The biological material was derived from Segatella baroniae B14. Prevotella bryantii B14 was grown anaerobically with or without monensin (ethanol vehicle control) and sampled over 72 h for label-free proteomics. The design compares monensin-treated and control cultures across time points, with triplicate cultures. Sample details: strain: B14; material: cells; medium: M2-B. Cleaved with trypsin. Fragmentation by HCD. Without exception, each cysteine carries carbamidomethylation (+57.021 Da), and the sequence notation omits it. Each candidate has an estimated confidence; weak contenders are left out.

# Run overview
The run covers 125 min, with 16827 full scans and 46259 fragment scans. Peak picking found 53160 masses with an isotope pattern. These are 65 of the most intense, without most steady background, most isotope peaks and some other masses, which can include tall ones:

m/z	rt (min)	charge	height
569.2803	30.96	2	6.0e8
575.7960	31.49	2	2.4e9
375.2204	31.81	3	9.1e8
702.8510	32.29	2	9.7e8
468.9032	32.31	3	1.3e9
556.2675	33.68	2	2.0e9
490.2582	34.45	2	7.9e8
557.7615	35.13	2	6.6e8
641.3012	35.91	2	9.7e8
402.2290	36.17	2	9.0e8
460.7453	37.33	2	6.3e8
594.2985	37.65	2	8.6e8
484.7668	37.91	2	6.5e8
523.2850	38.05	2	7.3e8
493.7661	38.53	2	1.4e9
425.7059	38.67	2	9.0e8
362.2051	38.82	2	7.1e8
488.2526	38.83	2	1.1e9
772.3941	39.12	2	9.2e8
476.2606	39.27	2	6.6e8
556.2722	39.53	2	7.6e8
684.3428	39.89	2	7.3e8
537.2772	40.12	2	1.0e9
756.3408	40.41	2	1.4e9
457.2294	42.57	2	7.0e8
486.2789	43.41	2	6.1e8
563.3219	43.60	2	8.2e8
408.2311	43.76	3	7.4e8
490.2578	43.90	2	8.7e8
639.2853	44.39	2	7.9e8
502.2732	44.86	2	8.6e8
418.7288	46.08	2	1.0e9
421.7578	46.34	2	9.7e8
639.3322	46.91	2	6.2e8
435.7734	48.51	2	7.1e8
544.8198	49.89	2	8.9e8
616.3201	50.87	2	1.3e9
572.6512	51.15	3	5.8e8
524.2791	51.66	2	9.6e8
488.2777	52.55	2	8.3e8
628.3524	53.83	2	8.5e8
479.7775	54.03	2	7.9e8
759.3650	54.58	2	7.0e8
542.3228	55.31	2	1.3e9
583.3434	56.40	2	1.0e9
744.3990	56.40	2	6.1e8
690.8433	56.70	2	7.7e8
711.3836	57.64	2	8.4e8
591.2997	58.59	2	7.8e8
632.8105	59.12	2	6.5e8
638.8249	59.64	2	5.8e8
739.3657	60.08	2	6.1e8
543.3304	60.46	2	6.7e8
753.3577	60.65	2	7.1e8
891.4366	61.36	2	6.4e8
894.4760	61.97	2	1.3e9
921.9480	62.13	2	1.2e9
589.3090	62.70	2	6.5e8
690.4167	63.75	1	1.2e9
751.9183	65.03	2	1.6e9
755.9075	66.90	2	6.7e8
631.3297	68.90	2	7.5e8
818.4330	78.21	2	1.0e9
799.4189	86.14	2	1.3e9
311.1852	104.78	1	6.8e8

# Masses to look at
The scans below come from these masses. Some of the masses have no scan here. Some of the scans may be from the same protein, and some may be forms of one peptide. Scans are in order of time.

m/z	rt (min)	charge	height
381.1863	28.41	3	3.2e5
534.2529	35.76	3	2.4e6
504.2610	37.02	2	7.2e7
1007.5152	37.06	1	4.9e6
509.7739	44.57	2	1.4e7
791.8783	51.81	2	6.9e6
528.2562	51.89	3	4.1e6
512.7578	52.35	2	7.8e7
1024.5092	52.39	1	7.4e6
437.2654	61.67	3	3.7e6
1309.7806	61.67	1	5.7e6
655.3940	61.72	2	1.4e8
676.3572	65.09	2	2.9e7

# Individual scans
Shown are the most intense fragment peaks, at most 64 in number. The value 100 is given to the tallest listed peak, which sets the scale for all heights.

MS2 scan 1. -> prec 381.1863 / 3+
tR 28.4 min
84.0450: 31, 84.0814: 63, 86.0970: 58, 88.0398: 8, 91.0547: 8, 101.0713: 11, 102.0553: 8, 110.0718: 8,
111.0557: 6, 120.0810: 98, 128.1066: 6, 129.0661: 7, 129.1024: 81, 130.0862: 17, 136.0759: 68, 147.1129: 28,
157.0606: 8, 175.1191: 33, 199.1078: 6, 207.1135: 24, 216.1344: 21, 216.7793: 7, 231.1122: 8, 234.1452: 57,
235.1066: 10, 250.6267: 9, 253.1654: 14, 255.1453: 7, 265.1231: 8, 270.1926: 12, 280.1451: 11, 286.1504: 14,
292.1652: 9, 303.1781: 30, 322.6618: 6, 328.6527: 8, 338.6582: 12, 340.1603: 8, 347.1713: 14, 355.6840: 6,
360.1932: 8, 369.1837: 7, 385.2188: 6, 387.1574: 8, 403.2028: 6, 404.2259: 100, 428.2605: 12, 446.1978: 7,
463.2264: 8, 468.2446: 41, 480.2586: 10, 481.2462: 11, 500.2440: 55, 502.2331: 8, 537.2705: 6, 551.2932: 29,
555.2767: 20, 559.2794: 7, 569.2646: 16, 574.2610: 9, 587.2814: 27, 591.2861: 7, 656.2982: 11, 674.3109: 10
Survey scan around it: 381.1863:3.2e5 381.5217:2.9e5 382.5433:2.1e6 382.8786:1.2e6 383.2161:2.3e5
Fragment annotation: 84.0814 (immonium K-NH3), 86.0970 (immonium L/I), 88.0398 (immonium D), 120.0810 (immonium F), 129.1024 (y1-H2O), 130.0862 (y1-NH3), 147.1129 (y1), 207.1135 (internal SF-CO), 216.1344 (y2-H2O), 234.1452 (y2), 235.1066 (internal SF), 250.6267 (b4²⁺), 253.1654 (b2-NH3), 270.1926 (b2), 328.6527 (b6-H2O²⁺), 385.2188 (b3), 446.1978 (b8-NH3²⁺), 468.2446 (y4), 500.2440 (b4), 537.2705 (y5-H2O), 555.2767 (y5), 559.2794 (a5), 569.2646 (b5-H2O), 587.2814 (b5), 656.2982 (b6-H2O), 674.3109 (b6)
What it could be:
1. LRDDSSSFSK [near certain, 99%]
Source protein: Putative lipoprotein (PBR_1095, D8E006, Segatella baroniae)

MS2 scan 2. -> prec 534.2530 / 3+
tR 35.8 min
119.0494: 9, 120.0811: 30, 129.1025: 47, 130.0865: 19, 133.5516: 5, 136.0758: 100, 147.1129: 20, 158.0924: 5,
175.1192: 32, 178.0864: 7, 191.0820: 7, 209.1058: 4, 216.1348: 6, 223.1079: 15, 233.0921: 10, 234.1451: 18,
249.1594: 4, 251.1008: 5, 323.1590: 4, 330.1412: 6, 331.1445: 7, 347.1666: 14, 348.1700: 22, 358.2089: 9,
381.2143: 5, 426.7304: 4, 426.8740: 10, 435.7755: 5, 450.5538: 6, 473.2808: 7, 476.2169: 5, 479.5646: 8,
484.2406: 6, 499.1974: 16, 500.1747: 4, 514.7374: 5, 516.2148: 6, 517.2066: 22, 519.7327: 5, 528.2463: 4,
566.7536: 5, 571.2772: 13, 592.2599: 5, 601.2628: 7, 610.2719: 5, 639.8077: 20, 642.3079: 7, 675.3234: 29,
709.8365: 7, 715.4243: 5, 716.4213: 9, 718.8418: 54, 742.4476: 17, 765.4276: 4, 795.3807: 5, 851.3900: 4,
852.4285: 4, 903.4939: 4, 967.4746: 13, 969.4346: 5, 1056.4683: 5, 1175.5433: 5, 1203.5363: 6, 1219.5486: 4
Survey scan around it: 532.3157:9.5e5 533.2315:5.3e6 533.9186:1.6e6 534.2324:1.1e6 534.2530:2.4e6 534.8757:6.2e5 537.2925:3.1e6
Fragment annotation: 120.0811 (immonium F), 129.1025 (y1-H2O), 130.0865 (y1-NH3), 136.0758 (immonium Y), 147.1129 (y1), 216.1348 (y2-H2O), 223.1079 (a2), 233.0921 (b2-H2O), 234.1451 (y2), 251.1008 (b2), 381.2143 (y3), 426.8740 (y11³⁺), 450.5538 (y12³⁺), 479.5646 (y13³⁺), 514.7374 (y9²⁺), 528.2463 (p-NH3³⁺), 566.7536 (b10²⁺), 571.2772 (y10²⁺), 601.2628 (b11-H2O²⁺), 610.2719 (b11²⁺), 639.8077 (y11²⁺), 642.3079 (y6), 675.3234 (y12²⁺), 709.8365 (y13-H2O²⁺), 718.8418 (y13²⁺), 1219.5486 (b11)
What it could be:
1. YSAHLRDDSSSFSK picked at isotope +1 [near certain, 99%]
Source protein: Putative lipoprotein (PBR_1095, D8E006, Segatella baroniae)

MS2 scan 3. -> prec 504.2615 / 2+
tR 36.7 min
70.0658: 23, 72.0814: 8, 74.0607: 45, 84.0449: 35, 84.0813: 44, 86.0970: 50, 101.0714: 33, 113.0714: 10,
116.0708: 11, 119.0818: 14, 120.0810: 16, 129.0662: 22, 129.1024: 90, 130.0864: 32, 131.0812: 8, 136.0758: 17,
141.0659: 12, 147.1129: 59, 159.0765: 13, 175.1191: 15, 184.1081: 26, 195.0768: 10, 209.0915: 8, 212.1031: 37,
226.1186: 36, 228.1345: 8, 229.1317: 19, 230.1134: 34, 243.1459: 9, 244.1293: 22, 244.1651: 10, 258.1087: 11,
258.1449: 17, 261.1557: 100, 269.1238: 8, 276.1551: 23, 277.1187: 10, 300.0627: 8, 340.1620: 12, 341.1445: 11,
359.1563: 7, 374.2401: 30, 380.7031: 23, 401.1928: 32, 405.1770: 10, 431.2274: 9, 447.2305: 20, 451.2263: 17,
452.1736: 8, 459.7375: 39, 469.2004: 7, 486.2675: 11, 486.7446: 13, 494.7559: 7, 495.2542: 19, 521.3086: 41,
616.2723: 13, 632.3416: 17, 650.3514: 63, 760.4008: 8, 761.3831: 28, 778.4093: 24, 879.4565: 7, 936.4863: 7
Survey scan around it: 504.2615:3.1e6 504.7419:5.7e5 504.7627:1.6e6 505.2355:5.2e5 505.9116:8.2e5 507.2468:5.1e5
Fragment annotation: 74.0607 (immonium T), 84.0449 (immonium E-H2O), 84.0813 (immonium K-NH3), 86.0970 (immonium L/I), 101.0714 (a2), 120.0810 (immonium F), 129.0662 (b2), 129.1024 (y1-H2O), 130.0864 (y1-NH3), 131.0812 (internal GT-CO), 141.0659 (internal GT-H2O), 147.1129 (y1), 159.0765 (internal GT), 212.1031 (b3-H2O), 228.1345 (internal IN), 230.1134 (b3), 243.1459 (y2-H2O), 244.1293 (y2-NH3), 258.1087 (internal QE), 261.1557 (y2), 277.1187 (internal EF), 340.1620 (b4-H2O), 341.1445 (b4-NH3), 359.1563 (internal TQE), 374.2401 (y3), 380.7031 (y6-H2O²⁺), 405.1770 (internal QEF), 431.2274 (y7-H2O²⁺), 459.7375 (y8-H2O²⁺), 469.2004 (b5-H2O), 495.2542 (p-H2O²⁺), 521.3086 (y4), 616.2723 (b6-H2O), 632.3416 (y5-H2O), 650.3514 (y5), 760.4008 (y6-H2O), 761.3831 (y6-NH3), 778.4093 (y6), 879.4565 (y7), 936.4863 (y8)
What it could be:
1. AGTQEFINK [near certain, 99%]
Source protein: Putative lipoprotein (PBR_1095, D8E006, Segatella baroniae)

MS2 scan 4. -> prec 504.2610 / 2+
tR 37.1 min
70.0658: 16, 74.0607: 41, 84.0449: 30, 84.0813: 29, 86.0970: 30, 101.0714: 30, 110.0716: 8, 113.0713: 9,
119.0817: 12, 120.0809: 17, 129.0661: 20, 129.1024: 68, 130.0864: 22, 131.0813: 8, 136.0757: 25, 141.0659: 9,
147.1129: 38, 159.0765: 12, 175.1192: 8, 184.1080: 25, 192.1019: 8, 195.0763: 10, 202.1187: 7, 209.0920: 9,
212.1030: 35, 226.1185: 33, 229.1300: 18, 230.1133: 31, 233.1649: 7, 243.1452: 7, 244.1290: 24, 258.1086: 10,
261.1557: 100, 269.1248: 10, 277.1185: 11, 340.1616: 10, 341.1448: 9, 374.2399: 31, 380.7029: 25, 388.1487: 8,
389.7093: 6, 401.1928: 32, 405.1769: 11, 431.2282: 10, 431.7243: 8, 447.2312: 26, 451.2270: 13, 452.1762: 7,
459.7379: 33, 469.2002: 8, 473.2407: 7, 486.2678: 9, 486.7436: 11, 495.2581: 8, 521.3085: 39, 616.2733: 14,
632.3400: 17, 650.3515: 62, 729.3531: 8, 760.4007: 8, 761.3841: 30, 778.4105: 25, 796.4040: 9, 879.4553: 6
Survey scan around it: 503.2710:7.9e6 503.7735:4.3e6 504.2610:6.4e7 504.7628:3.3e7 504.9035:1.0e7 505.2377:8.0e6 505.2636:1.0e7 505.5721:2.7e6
Same precursor as scan 3 and at about the same time. Recurring here: that scan's b3, y1, y2, y3, y4, y5, y6 and y7.
Fragment annotation: 74.0607 (immonium T), 84.0449 (immonium E-H2O), 84.0813 (immonium K-NH3), 86.0970 (immonium L/I), 101.0714 (a2), 120.0809 (immonium F), 129.0661 (b2), 129.1024 (y1-H2O), 130.0864 (y1-NH3), 131.0813 (internal GT-CO), 141.0659 (internal GT-H2O), 147.1129 (y1), 159.0765 (internal GT), 202.1187 (a3), 212.1030 (b3-H2O), 230.1133 (b3), 243.1452 (y2-H2O), 244.1290 (y2-NH3), 258.1086 (internal QE), 261.1557 (y2), 277.1185 (internal EF), 340.1616 (b4-H2O), 341.1448 (b4-NH3), 374.2399 (y3), 380.7029 (y6-H2O²⁺), 389.7093 (y6²⁺), 405.1769 (internal QEF), 431.2282 (y7-H2O²⁺), 459.7379 (y8-H2O²⁺), 469.2002 (b5-H2O), 495.2581 (p-H2O²⁺), 521.3085 (y4), 616.2733 (b6-H2O), 632.3400 (y5-H2O), 650.3515 (y5), 729.3531 (b7-H2O), 760.4007 (y6-H2O), 761.3841 (y6-NH3), 778.4105 (y6), 879.4553 (y7)
What it could be:
1. AGTQEFINK [near certain, 99%]
Source protein: Putative lipoprotein (PBR_1095, D8E006, Segatella baroniae)

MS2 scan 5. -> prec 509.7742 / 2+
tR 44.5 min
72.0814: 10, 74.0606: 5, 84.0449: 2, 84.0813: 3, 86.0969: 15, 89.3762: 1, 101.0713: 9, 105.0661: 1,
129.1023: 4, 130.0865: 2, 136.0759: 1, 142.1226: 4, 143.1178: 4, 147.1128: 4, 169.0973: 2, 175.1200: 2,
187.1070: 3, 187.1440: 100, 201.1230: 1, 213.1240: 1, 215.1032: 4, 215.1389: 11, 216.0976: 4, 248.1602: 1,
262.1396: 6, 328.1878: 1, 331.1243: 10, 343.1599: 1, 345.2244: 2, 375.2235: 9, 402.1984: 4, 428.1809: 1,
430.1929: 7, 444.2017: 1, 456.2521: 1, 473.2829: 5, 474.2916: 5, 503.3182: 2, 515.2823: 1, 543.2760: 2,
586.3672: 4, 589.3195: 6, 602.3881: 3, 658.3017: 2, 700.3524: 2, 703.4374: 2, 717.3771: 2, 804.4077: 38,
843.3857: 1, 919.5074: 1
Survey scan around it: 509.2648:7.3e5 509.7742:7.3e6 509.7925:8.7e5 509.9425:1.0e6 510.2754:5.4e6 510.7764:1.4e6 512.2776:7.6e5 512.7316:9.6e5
Fragment annotation: 72.0814 (immonium V), 74.0606 (a1), 84.0449 (immonium Q-NH3), 84.0813 (immonium K-NH3), 86.0969 (immonium L/I), 101.0713 (immonium Q), 129.1023 (y1-H2O), 130.0865 (y1-NH3), 147.1128 (y1), 187.1070 (internal DV-CO), 187.1440 (a2), 201.1230 (internal IS), 215.1032 (internal DV), 215.1389 (b2), 216.0976 (internal SQ), 262.1396 (y2), 328.1878 (internal DVL), 331.1243 (internal SQD), 343.1599 (internal QDV), 375.2235 (y3), 430.1929 (internal SQDV), 474.2916 (y4), 589.3195 (y5), 700.3524 (y6-NH3), 717.3771 (y6), 804.4077 (y7)
What it could be:
1. TISQDVLDK [near certain, 99%]
Source protein: Putative lipoprotein (PBR_1095, D8E006, Segatella baroniae)

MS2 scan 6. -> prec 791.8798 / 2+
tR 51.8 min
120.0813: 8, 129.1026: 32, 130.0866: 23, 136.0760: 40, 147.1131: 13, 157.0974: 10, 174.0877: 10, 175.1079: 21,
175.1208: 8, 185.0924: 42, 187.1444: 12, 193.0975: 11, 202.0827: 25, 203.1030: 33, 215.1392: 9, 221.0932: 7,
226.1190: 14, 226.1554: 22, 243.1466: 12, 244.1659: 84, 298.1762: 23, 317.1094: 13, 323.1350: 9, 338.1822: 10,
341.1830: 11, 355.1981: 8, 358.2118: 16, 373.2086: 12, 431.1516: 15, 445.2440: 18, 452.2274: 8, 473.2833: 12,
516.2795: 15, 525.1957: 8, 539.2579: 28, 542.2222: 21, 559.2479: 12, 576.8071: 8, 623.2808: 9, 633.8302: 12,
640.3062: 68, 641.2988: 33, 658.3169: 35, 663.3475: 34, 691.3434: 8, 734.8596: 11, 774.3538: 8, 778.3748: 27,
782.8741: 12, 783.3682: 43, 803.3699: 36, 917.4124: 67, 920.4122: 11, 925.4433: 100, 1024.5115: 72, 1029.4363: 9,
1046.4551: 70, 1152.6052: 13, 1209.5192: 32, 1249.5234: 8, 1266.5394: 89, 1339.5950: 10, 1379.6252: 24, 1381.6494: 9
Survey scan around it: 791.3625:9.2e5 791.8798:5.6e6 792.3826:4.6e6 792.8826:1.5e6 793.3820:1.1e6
Fragment annotation: 120.0813 (immonium F), 129.1026 (y1-H2O), 130.0866 (y1-NH3), 147.1131 (y1), 174.0877 (a2), 202.0827 (b2), 226.1554 (y2-H2O), 243.1466 (internal NK), 244.1659 (y2), 317.1094 (b3), 341.1830 (y3-NH3), 358.2118 (y3), 431.1516 (b4), 445.2440 (y4), 516.2795 (y5), 542.2222 (b5-NH3), 559.2479 (b5), 576.8071 (y10²⁺), 633.8302 (y11²⁺), 640.3062 (b6-H2O), 658.3169 (b6), 663.3475 (y6), 691.3434 (y12²⁺), 734.8596 (y13²⁺), 778.3748 (y7), 782.8741 (p-H2O²⁺), 783.3682 (p-NH3²⁺), 920.4122 (b8), 925.4433 (y8), 1024.5115 (y9), 1152.6052 (y10), 1339.5950 (b12)
What it could be:
1. NSDNKVFDFASNPK [near certain, 99%]
Source protein: Putative lipoprotein (PBR_1095, D8E006, Segatella baroniae)

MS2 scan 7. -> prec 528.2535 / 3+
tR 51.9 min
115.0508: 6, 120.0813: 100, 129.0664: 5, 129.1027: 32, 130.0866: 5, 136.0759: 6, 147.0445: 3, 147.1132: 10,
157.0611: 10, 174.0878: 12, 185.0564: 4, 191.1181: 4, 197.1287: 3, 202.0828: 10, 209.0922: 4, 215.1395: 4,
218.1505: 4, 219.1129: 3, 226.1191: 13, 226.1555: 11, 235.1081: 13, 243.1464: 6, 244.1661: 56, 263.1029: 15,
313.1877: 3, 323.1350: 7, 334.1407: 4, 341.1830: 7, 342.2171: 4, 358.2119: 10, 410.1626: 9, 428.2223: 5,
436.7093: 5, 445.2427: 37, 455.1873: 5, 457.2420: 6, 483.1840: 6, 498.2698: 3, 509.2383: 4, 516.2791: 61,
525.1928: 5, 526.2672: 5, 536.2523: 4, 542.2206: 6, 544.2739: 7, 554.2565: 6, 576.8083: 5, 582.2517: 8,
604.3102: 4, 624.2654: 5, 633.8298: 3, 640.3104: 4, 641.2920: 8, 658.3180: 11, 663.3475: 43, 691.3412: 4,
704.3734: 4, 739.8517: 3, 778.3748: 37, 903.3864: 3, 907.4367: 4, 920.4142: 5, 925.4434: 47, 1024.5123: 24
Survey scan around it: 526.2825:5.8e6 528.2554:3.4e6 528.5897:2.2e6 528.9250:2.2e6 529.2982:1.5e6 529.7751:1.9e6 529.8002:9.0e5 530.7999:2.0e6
Same neutral mass as scan 6, in a different charge state and at about the same time. The peaks in common include that scan's y5, y6, y7, y8, y9, y10²⁺, y11²⁺ and y12²⁺.
Fragment annotation: 120.0813 (immonium F), 129.1027 (y1-H2O), 130.0866 (y1-NH3), 147.1132 (y1), 174.0878 (a2), 185.0564 (b2-NH3), 191.1181 (internal FA-CO), 202.0828 (b2), 219.1129 (internal FA), 226.1555 (y2-H2O), 235.1081 (internal FD-CO), 243.1464 (internal NK), 244.1661 (y2), 263.1029 (internal FD), 334.1407 (internal DFA), 341.1830 (y3-NH3), 342.2171 (internal NKV), 358.2119 (y3), 445.2427 (y4), 457.2420 (internal DNKV), 498.2698 (y5-H2O), 509.2383 (internal VFDF), 516.2791 (y5), 542.2206 (b5-NH3), 576.8083 (y10²⁺), 633.8298 (y11²⁺), 640.3104 (b6-H2O), 641.2920 (b6-NH3), 658.3180 (b6), 663.3475 (y6), 691.3412 (y12²⁺), 778.3748 (y7), 903.3864 (b8-NH3), 907.4367 (y8-H2O), 920.4142 (b8), 925.4434 (y8), 1024.5123 (y9)
What it could be:
1. NSDNKVFDFASNPK [near certain, 99%]
Source protein: Putative lipoprotein (PBR_1095, D8E006, Segatella baroniae)

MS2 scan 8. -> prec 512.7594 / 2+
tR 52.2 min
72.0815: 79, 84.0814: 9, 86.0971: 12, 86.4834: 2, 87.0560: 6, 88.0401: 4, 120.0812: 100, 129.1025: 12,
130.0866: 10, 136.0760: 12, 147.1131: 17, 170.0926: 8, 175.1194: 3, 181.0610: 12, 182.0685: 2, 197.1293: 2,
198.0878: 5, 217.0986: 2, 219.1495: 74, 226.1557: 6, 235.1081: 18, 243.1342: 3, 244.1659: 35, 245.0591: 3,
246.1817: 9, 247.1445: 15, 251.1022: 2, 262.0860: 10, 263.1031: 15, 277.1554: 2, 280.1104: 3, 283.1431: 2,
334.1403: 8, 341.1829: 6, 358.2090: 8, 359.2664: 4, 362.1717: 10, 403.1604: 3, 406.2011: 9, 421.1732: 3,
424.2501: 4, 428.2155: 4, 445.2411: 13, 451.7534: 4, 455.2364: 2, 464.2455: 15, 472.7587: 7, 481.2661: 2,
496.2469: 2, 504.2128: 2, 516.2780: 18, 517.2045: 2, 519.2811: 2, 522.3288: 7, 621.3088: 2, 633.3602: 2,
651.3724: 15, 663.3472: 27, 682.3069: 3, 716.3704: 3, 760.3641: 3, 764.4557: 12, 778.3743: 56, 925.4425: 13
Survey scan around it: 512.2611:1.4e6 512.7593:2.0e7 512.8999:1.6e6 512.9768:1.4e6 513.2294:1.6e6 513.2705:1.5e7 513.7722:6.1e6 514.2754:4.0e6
Against scan 7, the neutral mass is about 558.23 Da lighter. Shared peaks include scan 7's y1, y2, y3, y4, y5, y6, y7 and y8. Moved by the same mass: scan 7's b8 to 362.1717 (b3 here).
Fragment annotation: 72.0815 (immonium V), 84.0814 (immonium K-NH3), 87.0560 (immonium N), 88.0401 (immonium D), 120.0812 (immonium F), 129.1025 (y1-H2O), 130.0866 (y1-NH3), 147.1131 (y1), 219.1495 (a2), 226.1557 (y2-H2O), 235.1081 (internal FD-CO), 244.1659 (y2), 247.1445 (b2), 263.1031 (internal FD), 334.1403 (internal DFA), 341.1829 (y3-NH3), 358.2090 (y3), 362.1717 (b3), 421.1732 (internal DFAS), 428.2155 (y4-NH3), 445.2411 (y4), 516.2780 (y5), 663.3472 (y6), 760.3641 (y7-H2O), 778.3743 (y7), 925.4425 (y8)
What it could be:
1. VFDFASNPK [near certain, 99%]
Source protein: Putative lipoprotein (PBR_1095, D8E006, Segatella baroniae)
Likely co-fragmented peptide: NM[+15.9949]LEYIVK [z=2] - 246.1817 (y2), 262.0860 (b2), 359.2664 (y3), 504.2128 (b4), 522.3288 (y4), 651.3724 (y5), 764.4557 (y6)

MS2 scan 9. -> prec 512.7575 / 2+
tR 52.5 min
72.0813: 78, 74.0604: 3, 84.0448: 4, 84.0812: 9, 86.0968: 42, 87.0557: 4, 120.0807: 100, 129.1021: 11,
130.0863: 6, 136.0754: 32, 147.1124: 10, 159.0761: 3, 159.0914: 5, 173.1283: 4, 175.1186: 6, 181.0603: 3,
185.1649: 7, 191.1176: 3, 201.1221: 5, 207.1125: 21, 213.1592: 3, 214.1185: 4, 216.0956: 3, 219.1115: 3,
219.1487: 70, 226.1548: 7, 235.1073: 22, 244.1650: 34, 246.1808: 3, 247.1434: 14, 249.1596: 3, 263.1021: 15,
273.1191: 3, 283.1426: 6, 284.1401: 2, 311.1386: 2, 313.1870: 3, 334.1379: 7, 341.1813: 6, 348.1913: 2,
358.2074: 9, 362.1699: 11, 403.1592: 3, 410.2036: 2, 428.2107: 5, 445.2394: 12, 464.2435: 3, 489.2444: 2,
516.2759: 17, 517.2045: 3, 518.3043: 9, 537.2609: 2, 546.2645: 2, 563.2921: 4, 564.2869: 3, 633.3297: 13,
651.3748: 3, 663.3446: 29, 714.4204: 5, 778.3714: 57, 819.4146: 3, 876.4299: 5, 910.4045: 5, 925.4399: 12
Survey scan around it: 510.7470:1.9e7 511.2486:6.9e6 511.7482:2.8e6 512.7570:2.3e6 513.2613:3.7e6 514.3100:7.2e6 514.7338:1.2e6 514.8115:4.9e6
The same precursor as scan 8 and at about the same time. Recurring here: that scan's y1, y2, y3, y4, y5, y6, y7 and y8.
Fragment annotation: 72.0813 (immonium V), 84.0812 (immonium K-NH3), 87.0557 (immonium N), 120.0807 (immonium F), 129.1021 (y1-H2O), 130.0863 (y1-NH3), 147.1124 (y1), 159.0761 (internal AS), 191.1176 (internal FA-CO), 214.1185 (y4-H2O²⁺), 219.1115 (internal FA), 219.1487 (a2), 226.1548 (y2-H2O), 235.1073 (internal FD-CO), 244.1650 (y2), 247.1434 (b2), 263.1021 (internal FD), 273.1191 (internal ASN), 334.1379 (internal DFA), 341.1813 (y3-NH3), 358.2074 (y3), 362.1699 (b3), 428.2107 (y4-NH3), 445.2394 (y4), 516.2759 (y5), 663.3446 (y6), 778.3714 (y7), 925.4399 (y8)
What it could be:
1. VFDFASNPK [near certain, 99%]
Source protein: Putative lipoprotein (PBR_1095, D8E006, Segatella baroniae)

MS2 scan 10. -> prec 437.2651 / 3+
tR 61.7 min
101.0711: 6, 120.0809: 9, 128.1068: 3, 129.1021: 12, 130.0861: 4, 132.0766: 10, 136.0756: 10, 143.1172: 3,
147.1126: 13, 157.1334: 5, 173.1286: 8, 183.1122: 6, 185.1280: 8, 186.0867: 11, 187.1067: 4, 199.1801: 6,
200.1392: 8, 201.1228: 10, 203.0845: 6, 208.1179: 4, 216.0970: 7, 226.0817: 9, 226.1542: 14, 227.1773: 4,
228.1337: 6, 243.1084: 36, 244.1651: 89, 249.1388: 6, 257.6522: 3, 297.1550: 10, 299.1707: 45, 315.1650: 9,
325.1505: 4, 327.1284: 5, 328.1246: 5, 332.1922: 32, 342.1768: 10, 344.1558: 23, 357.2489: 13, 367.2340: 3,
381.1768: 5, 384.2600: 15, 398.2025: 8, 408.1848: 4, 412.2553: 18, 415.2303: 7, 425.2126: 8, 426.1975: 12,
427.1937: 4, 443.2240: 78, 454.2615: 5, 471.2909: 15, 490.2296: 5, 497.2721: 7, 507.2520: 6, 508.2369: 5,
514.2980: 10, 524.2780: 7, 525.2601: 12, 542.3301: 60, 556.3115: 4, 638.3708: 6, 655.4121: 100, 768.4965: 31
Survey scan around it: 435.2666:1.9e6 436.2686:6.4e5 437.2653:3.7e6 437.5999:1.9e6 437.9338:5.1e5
Fragment annotation: 101.0711 (immonium Q), 129.1021 (y1-H2O), 130.0861 (y1-NH3), 147.1126 (y1), 157.1334 (internal LA-CO), 173.1286 (a2), 183.1122 (b2-H2O), 185.1280 (internal LA), 186.0867 (internal AN), 199.1801 (internal IL-CO), 200.1392 (internal QV-CO), 201.1228 (b2), 216.0970 (internal TN), 226.1542 (y2-H2O), 227.1773 (internal IL), 228.1337 (internal QV), 243.1084 (internal NQ), 244.1651 (y2), 297.1550 (b3-H2O), 299.1707 (internal LAN), 315.1650 (b3), 342.1768 (internal NQV), 344.1558 (internal TNQ), 357.2489 (y3), 412.2553 (internal ILAN), 415.2303 (a4), 425.2126 (b4-H2O), 426.1975 (b4-NH3), 443.2240 (b4), 454.2615 (y4-NH3), 471.2909 (y4), 524.2780 (b5-H2O), 525.2601 (b5-NH3), 542.3301 (y5), 655.4121 (y6), 768.4965 (y7)
What it could be:
1. VTNQVILANLPK [near certain, 99%]
Source protein: Putative lipoprotein (PBR_1095, D8E006, Segatella baroniae)

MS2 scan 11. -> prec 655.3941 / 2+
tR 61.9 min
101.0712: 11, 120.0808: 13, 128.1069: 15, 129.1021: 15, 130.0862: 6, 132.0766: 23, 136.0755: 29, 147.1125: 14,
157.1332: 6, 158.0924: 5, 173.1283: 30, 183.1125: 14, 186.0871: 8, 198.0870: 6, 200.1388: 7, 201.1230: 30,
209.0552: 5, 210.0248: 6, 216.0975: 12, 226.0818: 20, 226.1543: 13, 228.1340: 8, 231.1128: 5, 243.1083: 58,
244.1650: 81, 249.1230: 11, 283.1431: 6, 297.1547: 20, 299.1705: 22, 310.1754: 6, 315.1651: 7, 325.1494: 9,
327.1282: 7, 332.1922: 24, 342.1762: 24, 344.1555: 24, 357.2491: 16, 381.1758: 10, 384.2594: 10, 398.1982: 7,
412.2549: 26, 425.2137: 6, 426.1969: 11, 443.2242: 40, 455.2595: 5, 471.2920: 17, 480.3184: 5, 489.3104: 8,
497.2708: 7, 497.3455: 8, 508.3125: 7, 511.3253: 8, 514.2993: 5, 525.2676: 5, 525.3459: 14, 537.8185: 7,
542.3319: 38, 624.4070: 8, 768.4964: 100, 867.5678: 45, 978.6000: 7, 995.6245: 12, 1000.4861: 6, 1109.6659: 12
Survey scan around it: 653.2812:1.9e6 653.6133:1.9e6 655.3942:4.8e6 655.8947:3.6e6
Same neutral mass as scan 10, in a different charge state and at about the same time. Recurring here: scan 10's b3, b4, y1, y2, y3, y4, y5 and y7.
Fragment annotation: 101.0712 (immonium Q), 129.1021 (y1-H2O), 130.0862 (y1-NH3), 147.1125 (y1), 158.0924 (internal AN-CO), 173.1283 (a2), 183.1125 (b2-H2O), 186.0871 (internal AN), 198.0870 (internal TN-H2O), 200.1388 (internal QV-CO), 201.1230 (b2), 216.0975 (internal TN), 226.1543 (y2-H2O), 228.1340 (internal QV), 243.1083 (internal NQ), 244.1650 (y2), 297.1547 (b3-H2O), 299.1705 (internal LAN), 315.1651 (b3), 342.1762 (internal NQV), 344.1555 (internal TNQ), 357.2491 (y3), 412.2549 (internal ILAN), 425.2137 (b4-H2O), 426.1969 (b4-NH3), 443.2242 (b4), 455.2595 (internal NQVI), 471.2920 (y4), 525.2676 (b5-NH3), 542.3319 (y5), 768.4964 (y7), 867.5678 (y8), 978.6000 (y9-NH3), 995.6245 (y9), 1109.6659 (y10)
What it could be:
1. VTNQVILANLPK [near certain, 99%]
Source protein: Putative lipoprotein (PBR_1095, D8E006, Segatella baroniae)

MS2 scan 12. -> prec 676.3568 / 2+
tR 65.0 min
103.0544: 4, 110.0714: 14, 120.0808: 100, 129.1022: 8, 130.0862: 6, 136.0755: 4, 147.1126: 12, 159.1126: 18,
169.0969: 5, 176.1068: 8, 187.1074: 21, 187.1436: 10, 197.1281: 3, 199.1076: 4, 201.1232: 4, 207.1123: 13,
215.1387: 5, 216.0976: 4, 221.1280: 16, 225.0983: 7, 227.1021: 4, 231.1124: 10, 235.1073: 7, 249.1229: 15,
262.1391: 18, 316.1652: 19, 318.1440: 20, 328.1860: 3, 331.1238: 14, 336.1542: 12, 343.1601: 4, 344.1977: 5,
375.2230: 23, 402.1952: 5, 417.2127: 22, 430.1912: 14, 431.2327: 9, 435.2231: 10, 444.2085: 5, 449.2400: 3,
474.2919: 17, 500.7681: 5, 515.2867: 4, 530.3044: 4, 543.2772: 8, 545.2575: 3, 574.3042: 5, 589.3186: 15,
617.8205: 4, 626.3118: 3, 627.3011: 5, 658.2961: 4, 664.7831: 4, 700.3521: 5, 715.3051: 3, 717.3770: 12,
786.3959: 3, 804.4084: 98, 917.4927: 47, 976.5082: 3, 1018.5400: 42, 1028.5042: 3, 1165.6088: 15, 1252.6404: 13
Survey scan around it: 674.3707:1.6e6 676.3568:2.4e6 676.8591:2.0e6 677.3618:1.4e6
Relative to scan 5, this peptide measures about 333.17 Da heavier. Recurring here: that scan's y1, y2, y3, y4, y5, y6 and y7.
Fragment annotation: 120.0808 (immonium F), 129.1022 (y1-H2O), 130.0862 (y1-NH3), 147.1126 (y1), 159.1126 (a2), 169.0969 (b2-H2O), 187.1074 (b2), 187.1436 (internal TI-CO), 197.1281 (internal TI-H2O), 201.1232 (internal IS), 207.1123 (internal SF-CO), 215.1387 (internal TI), 216.0976 (internal SQ), 221.1280 (internal FT-CO), 231.1124 (internal FT-H2O), 235.1073 (internal SF), 249.1229 (internal FT), 262.1391 (y2), 316.1652 (b3-H2O), 318.1440 (internal SFT-H2O), 328.1860 (internal DVL), 331.1238 (internal SQD), 336.1542 (internal SFT), 343.1601 (internal QDV), 375.2230 (y3), 417.2127 (b4-H2O), 430.1912 (internal SQDV), 435.2231 (b4), 444.2085 (internal ISQD), 449.2400 (internal SFTI), 474.2919 (y4), 500.7681 (y9-H2O²⁺), 574.3042 (y10-H2O²⁺), 589.3186 (y5), 617.8205 (y11-H2O²⁺), 700.3521 (y6-NH3), 717.3770 (y6), 786.3959 (y7-H2O), 804.4084 (y7), 917.4927 (y8), 1018.5400 (y9), 1165.6088 (y10), 1252.6404 (y11)
What it could be:
1. VSFTISQDVLDK [near certain, 99%]
Source protein: Putative lipoprotein (PBR_1095, D8E006, Segatella baroniae)

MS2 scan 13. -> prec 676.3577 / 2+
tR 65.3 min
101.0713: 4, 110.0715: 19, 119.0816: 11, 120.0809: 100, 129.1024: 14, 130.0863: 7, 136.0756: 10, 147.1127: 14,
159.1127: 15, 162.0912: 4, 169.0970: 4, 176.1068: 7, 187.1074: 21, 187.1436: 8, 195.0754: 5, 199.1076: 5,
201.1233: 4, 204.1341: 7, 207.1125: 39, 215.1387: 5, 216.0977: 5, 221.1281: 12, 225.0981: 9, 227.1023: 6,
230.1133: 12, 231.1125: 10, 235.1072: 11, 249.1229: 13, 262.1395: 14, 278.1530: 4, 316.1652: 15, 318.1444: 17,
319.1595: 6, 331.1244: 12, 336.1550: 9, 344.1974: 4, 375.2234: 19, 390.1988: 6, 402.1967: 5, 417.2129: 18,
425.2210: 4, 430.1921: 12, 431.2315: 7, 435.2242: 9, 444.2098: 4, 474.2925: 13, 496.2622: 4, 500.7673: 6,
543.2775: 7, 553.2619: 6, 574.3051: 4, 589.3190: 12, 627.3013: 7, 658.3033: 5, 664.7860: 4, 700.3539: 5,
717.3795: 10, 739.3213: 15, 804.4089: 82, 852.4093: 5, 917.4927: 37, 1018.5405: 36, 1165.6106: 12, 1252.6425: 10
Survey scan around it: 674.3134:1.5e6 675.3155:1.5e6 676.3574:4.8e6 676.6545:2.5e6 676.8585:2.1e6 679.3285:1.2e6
The same precursor as scan 12 and at about the same time. Shared peaks include scan 12's y4, y5, y6, y7, y8, y9, y10 and y11.
Fragment annotation: 101.0713 (immonium Q), 120.0809 (immonium F), 129.1024 (y1-H2O), 130.0863 (y1-NH3), 147.1127 (y1), 159.1127 (a2), 169.0970 (b2-H2O), 187.1074 (b2), 187.1436 (internal TI-CO), 201.1233 (internal IS), 207.1125 (internal SF-CO), 215.1387 (internal TI), 216.0977 (internal SQ), 221.1281 (internal FT-CO), 231.1125 (internal FT-H2O), 235.1072 (internal SF), 249.1229 (internal FT), 262.1395 (y2), 316.1652 (b3-H2O), 318.1444 (internal SFT-H2O), 331.1244 (internal SQD), 336.1550 (internal SFT), 375.2234 (y3), 417.2129 (b4-H2O), 430.1921 (internal SQDV), 435.2242 (b4), 444.2098 (internal ISQD), 474.2925 (y4), 500.7673 (y9-H2O²⁺), 574.3051 (y10-H2O²⁺), 589.3190 (y5), 700.3539 (y6-NH3), 717.3795 (y6), 804.4089 (y7), 917.4927 (y8), 1018.5405 (y9), 1165.6106 (y10), 1252.6425 (y11)
What it could be:
1. VSFTISQDVLDK [near certain, 99%]
Source protein: Putative lipoprotein (PBR_1095, D8E006, Segatella baroniae)
Likely co-fragmented peptide: TQFDQKLDEAIGEYADGK [z=3] - 204.1341 (y2), 230.1133 (b2), 319.1595 (y3), 390.1988 (y4), 553.2619 (y5), 739.3213 (y7), 852.4093 (y8)

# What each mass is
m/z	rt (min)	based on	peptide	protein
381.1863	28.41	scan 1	LRDDSSSFSK	Putative lipoprotein (D8E006)
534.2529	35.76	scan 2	YSAHLRDDSSSFSK picked at isotope +1	Putative lipoprotein (D8E006)
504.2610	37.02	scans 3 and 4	AGTQEFINK	Putative lipoprotein (D8E006)
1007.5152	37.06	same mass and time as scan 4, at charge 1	AGTQEFINK	Putative lipoprotein (D8E006)
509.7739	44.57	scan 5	TISQDVLDK	Putative lipoprotein (D8E006)
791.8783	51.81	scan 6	NSDNKVFDFASNPK	Putative lipoprotein (D8E006)
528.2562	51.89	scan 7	NSDNKVFDFASNPK	Putative lipoprotein (D8E006)
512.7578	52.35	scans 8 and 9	VFDFASNPK	Putative lipoprotein (D8E006)
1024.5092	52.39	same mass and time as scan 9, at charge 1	VFDFASNPK	Putative lipoprotein (D8E006)
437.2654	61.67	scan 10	VTNQVILANLPK	Putative lipoprotein (D8E006)
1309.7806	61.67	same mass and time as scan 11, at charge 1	VTNQVILANLPK	Putative lipoprotein (D8E006)
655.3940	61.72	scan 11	VTNQVILANLPK	Putative lipoprotein (D8E006)
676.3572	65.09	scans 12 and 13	VSFTISQDVLDK	Putative lipoprotein (D8E006)

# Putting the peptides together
- Scans 1, 2, 3, 4, 5, 6, 7, 8, 9, 10, 11, 12 and 13: 8 peptides of Putative lipoprotein (PBR_1095, D8E006, Segatella baroniae). These scans cover residues 374-385, 422-435 and 438-472 of its 479 residues.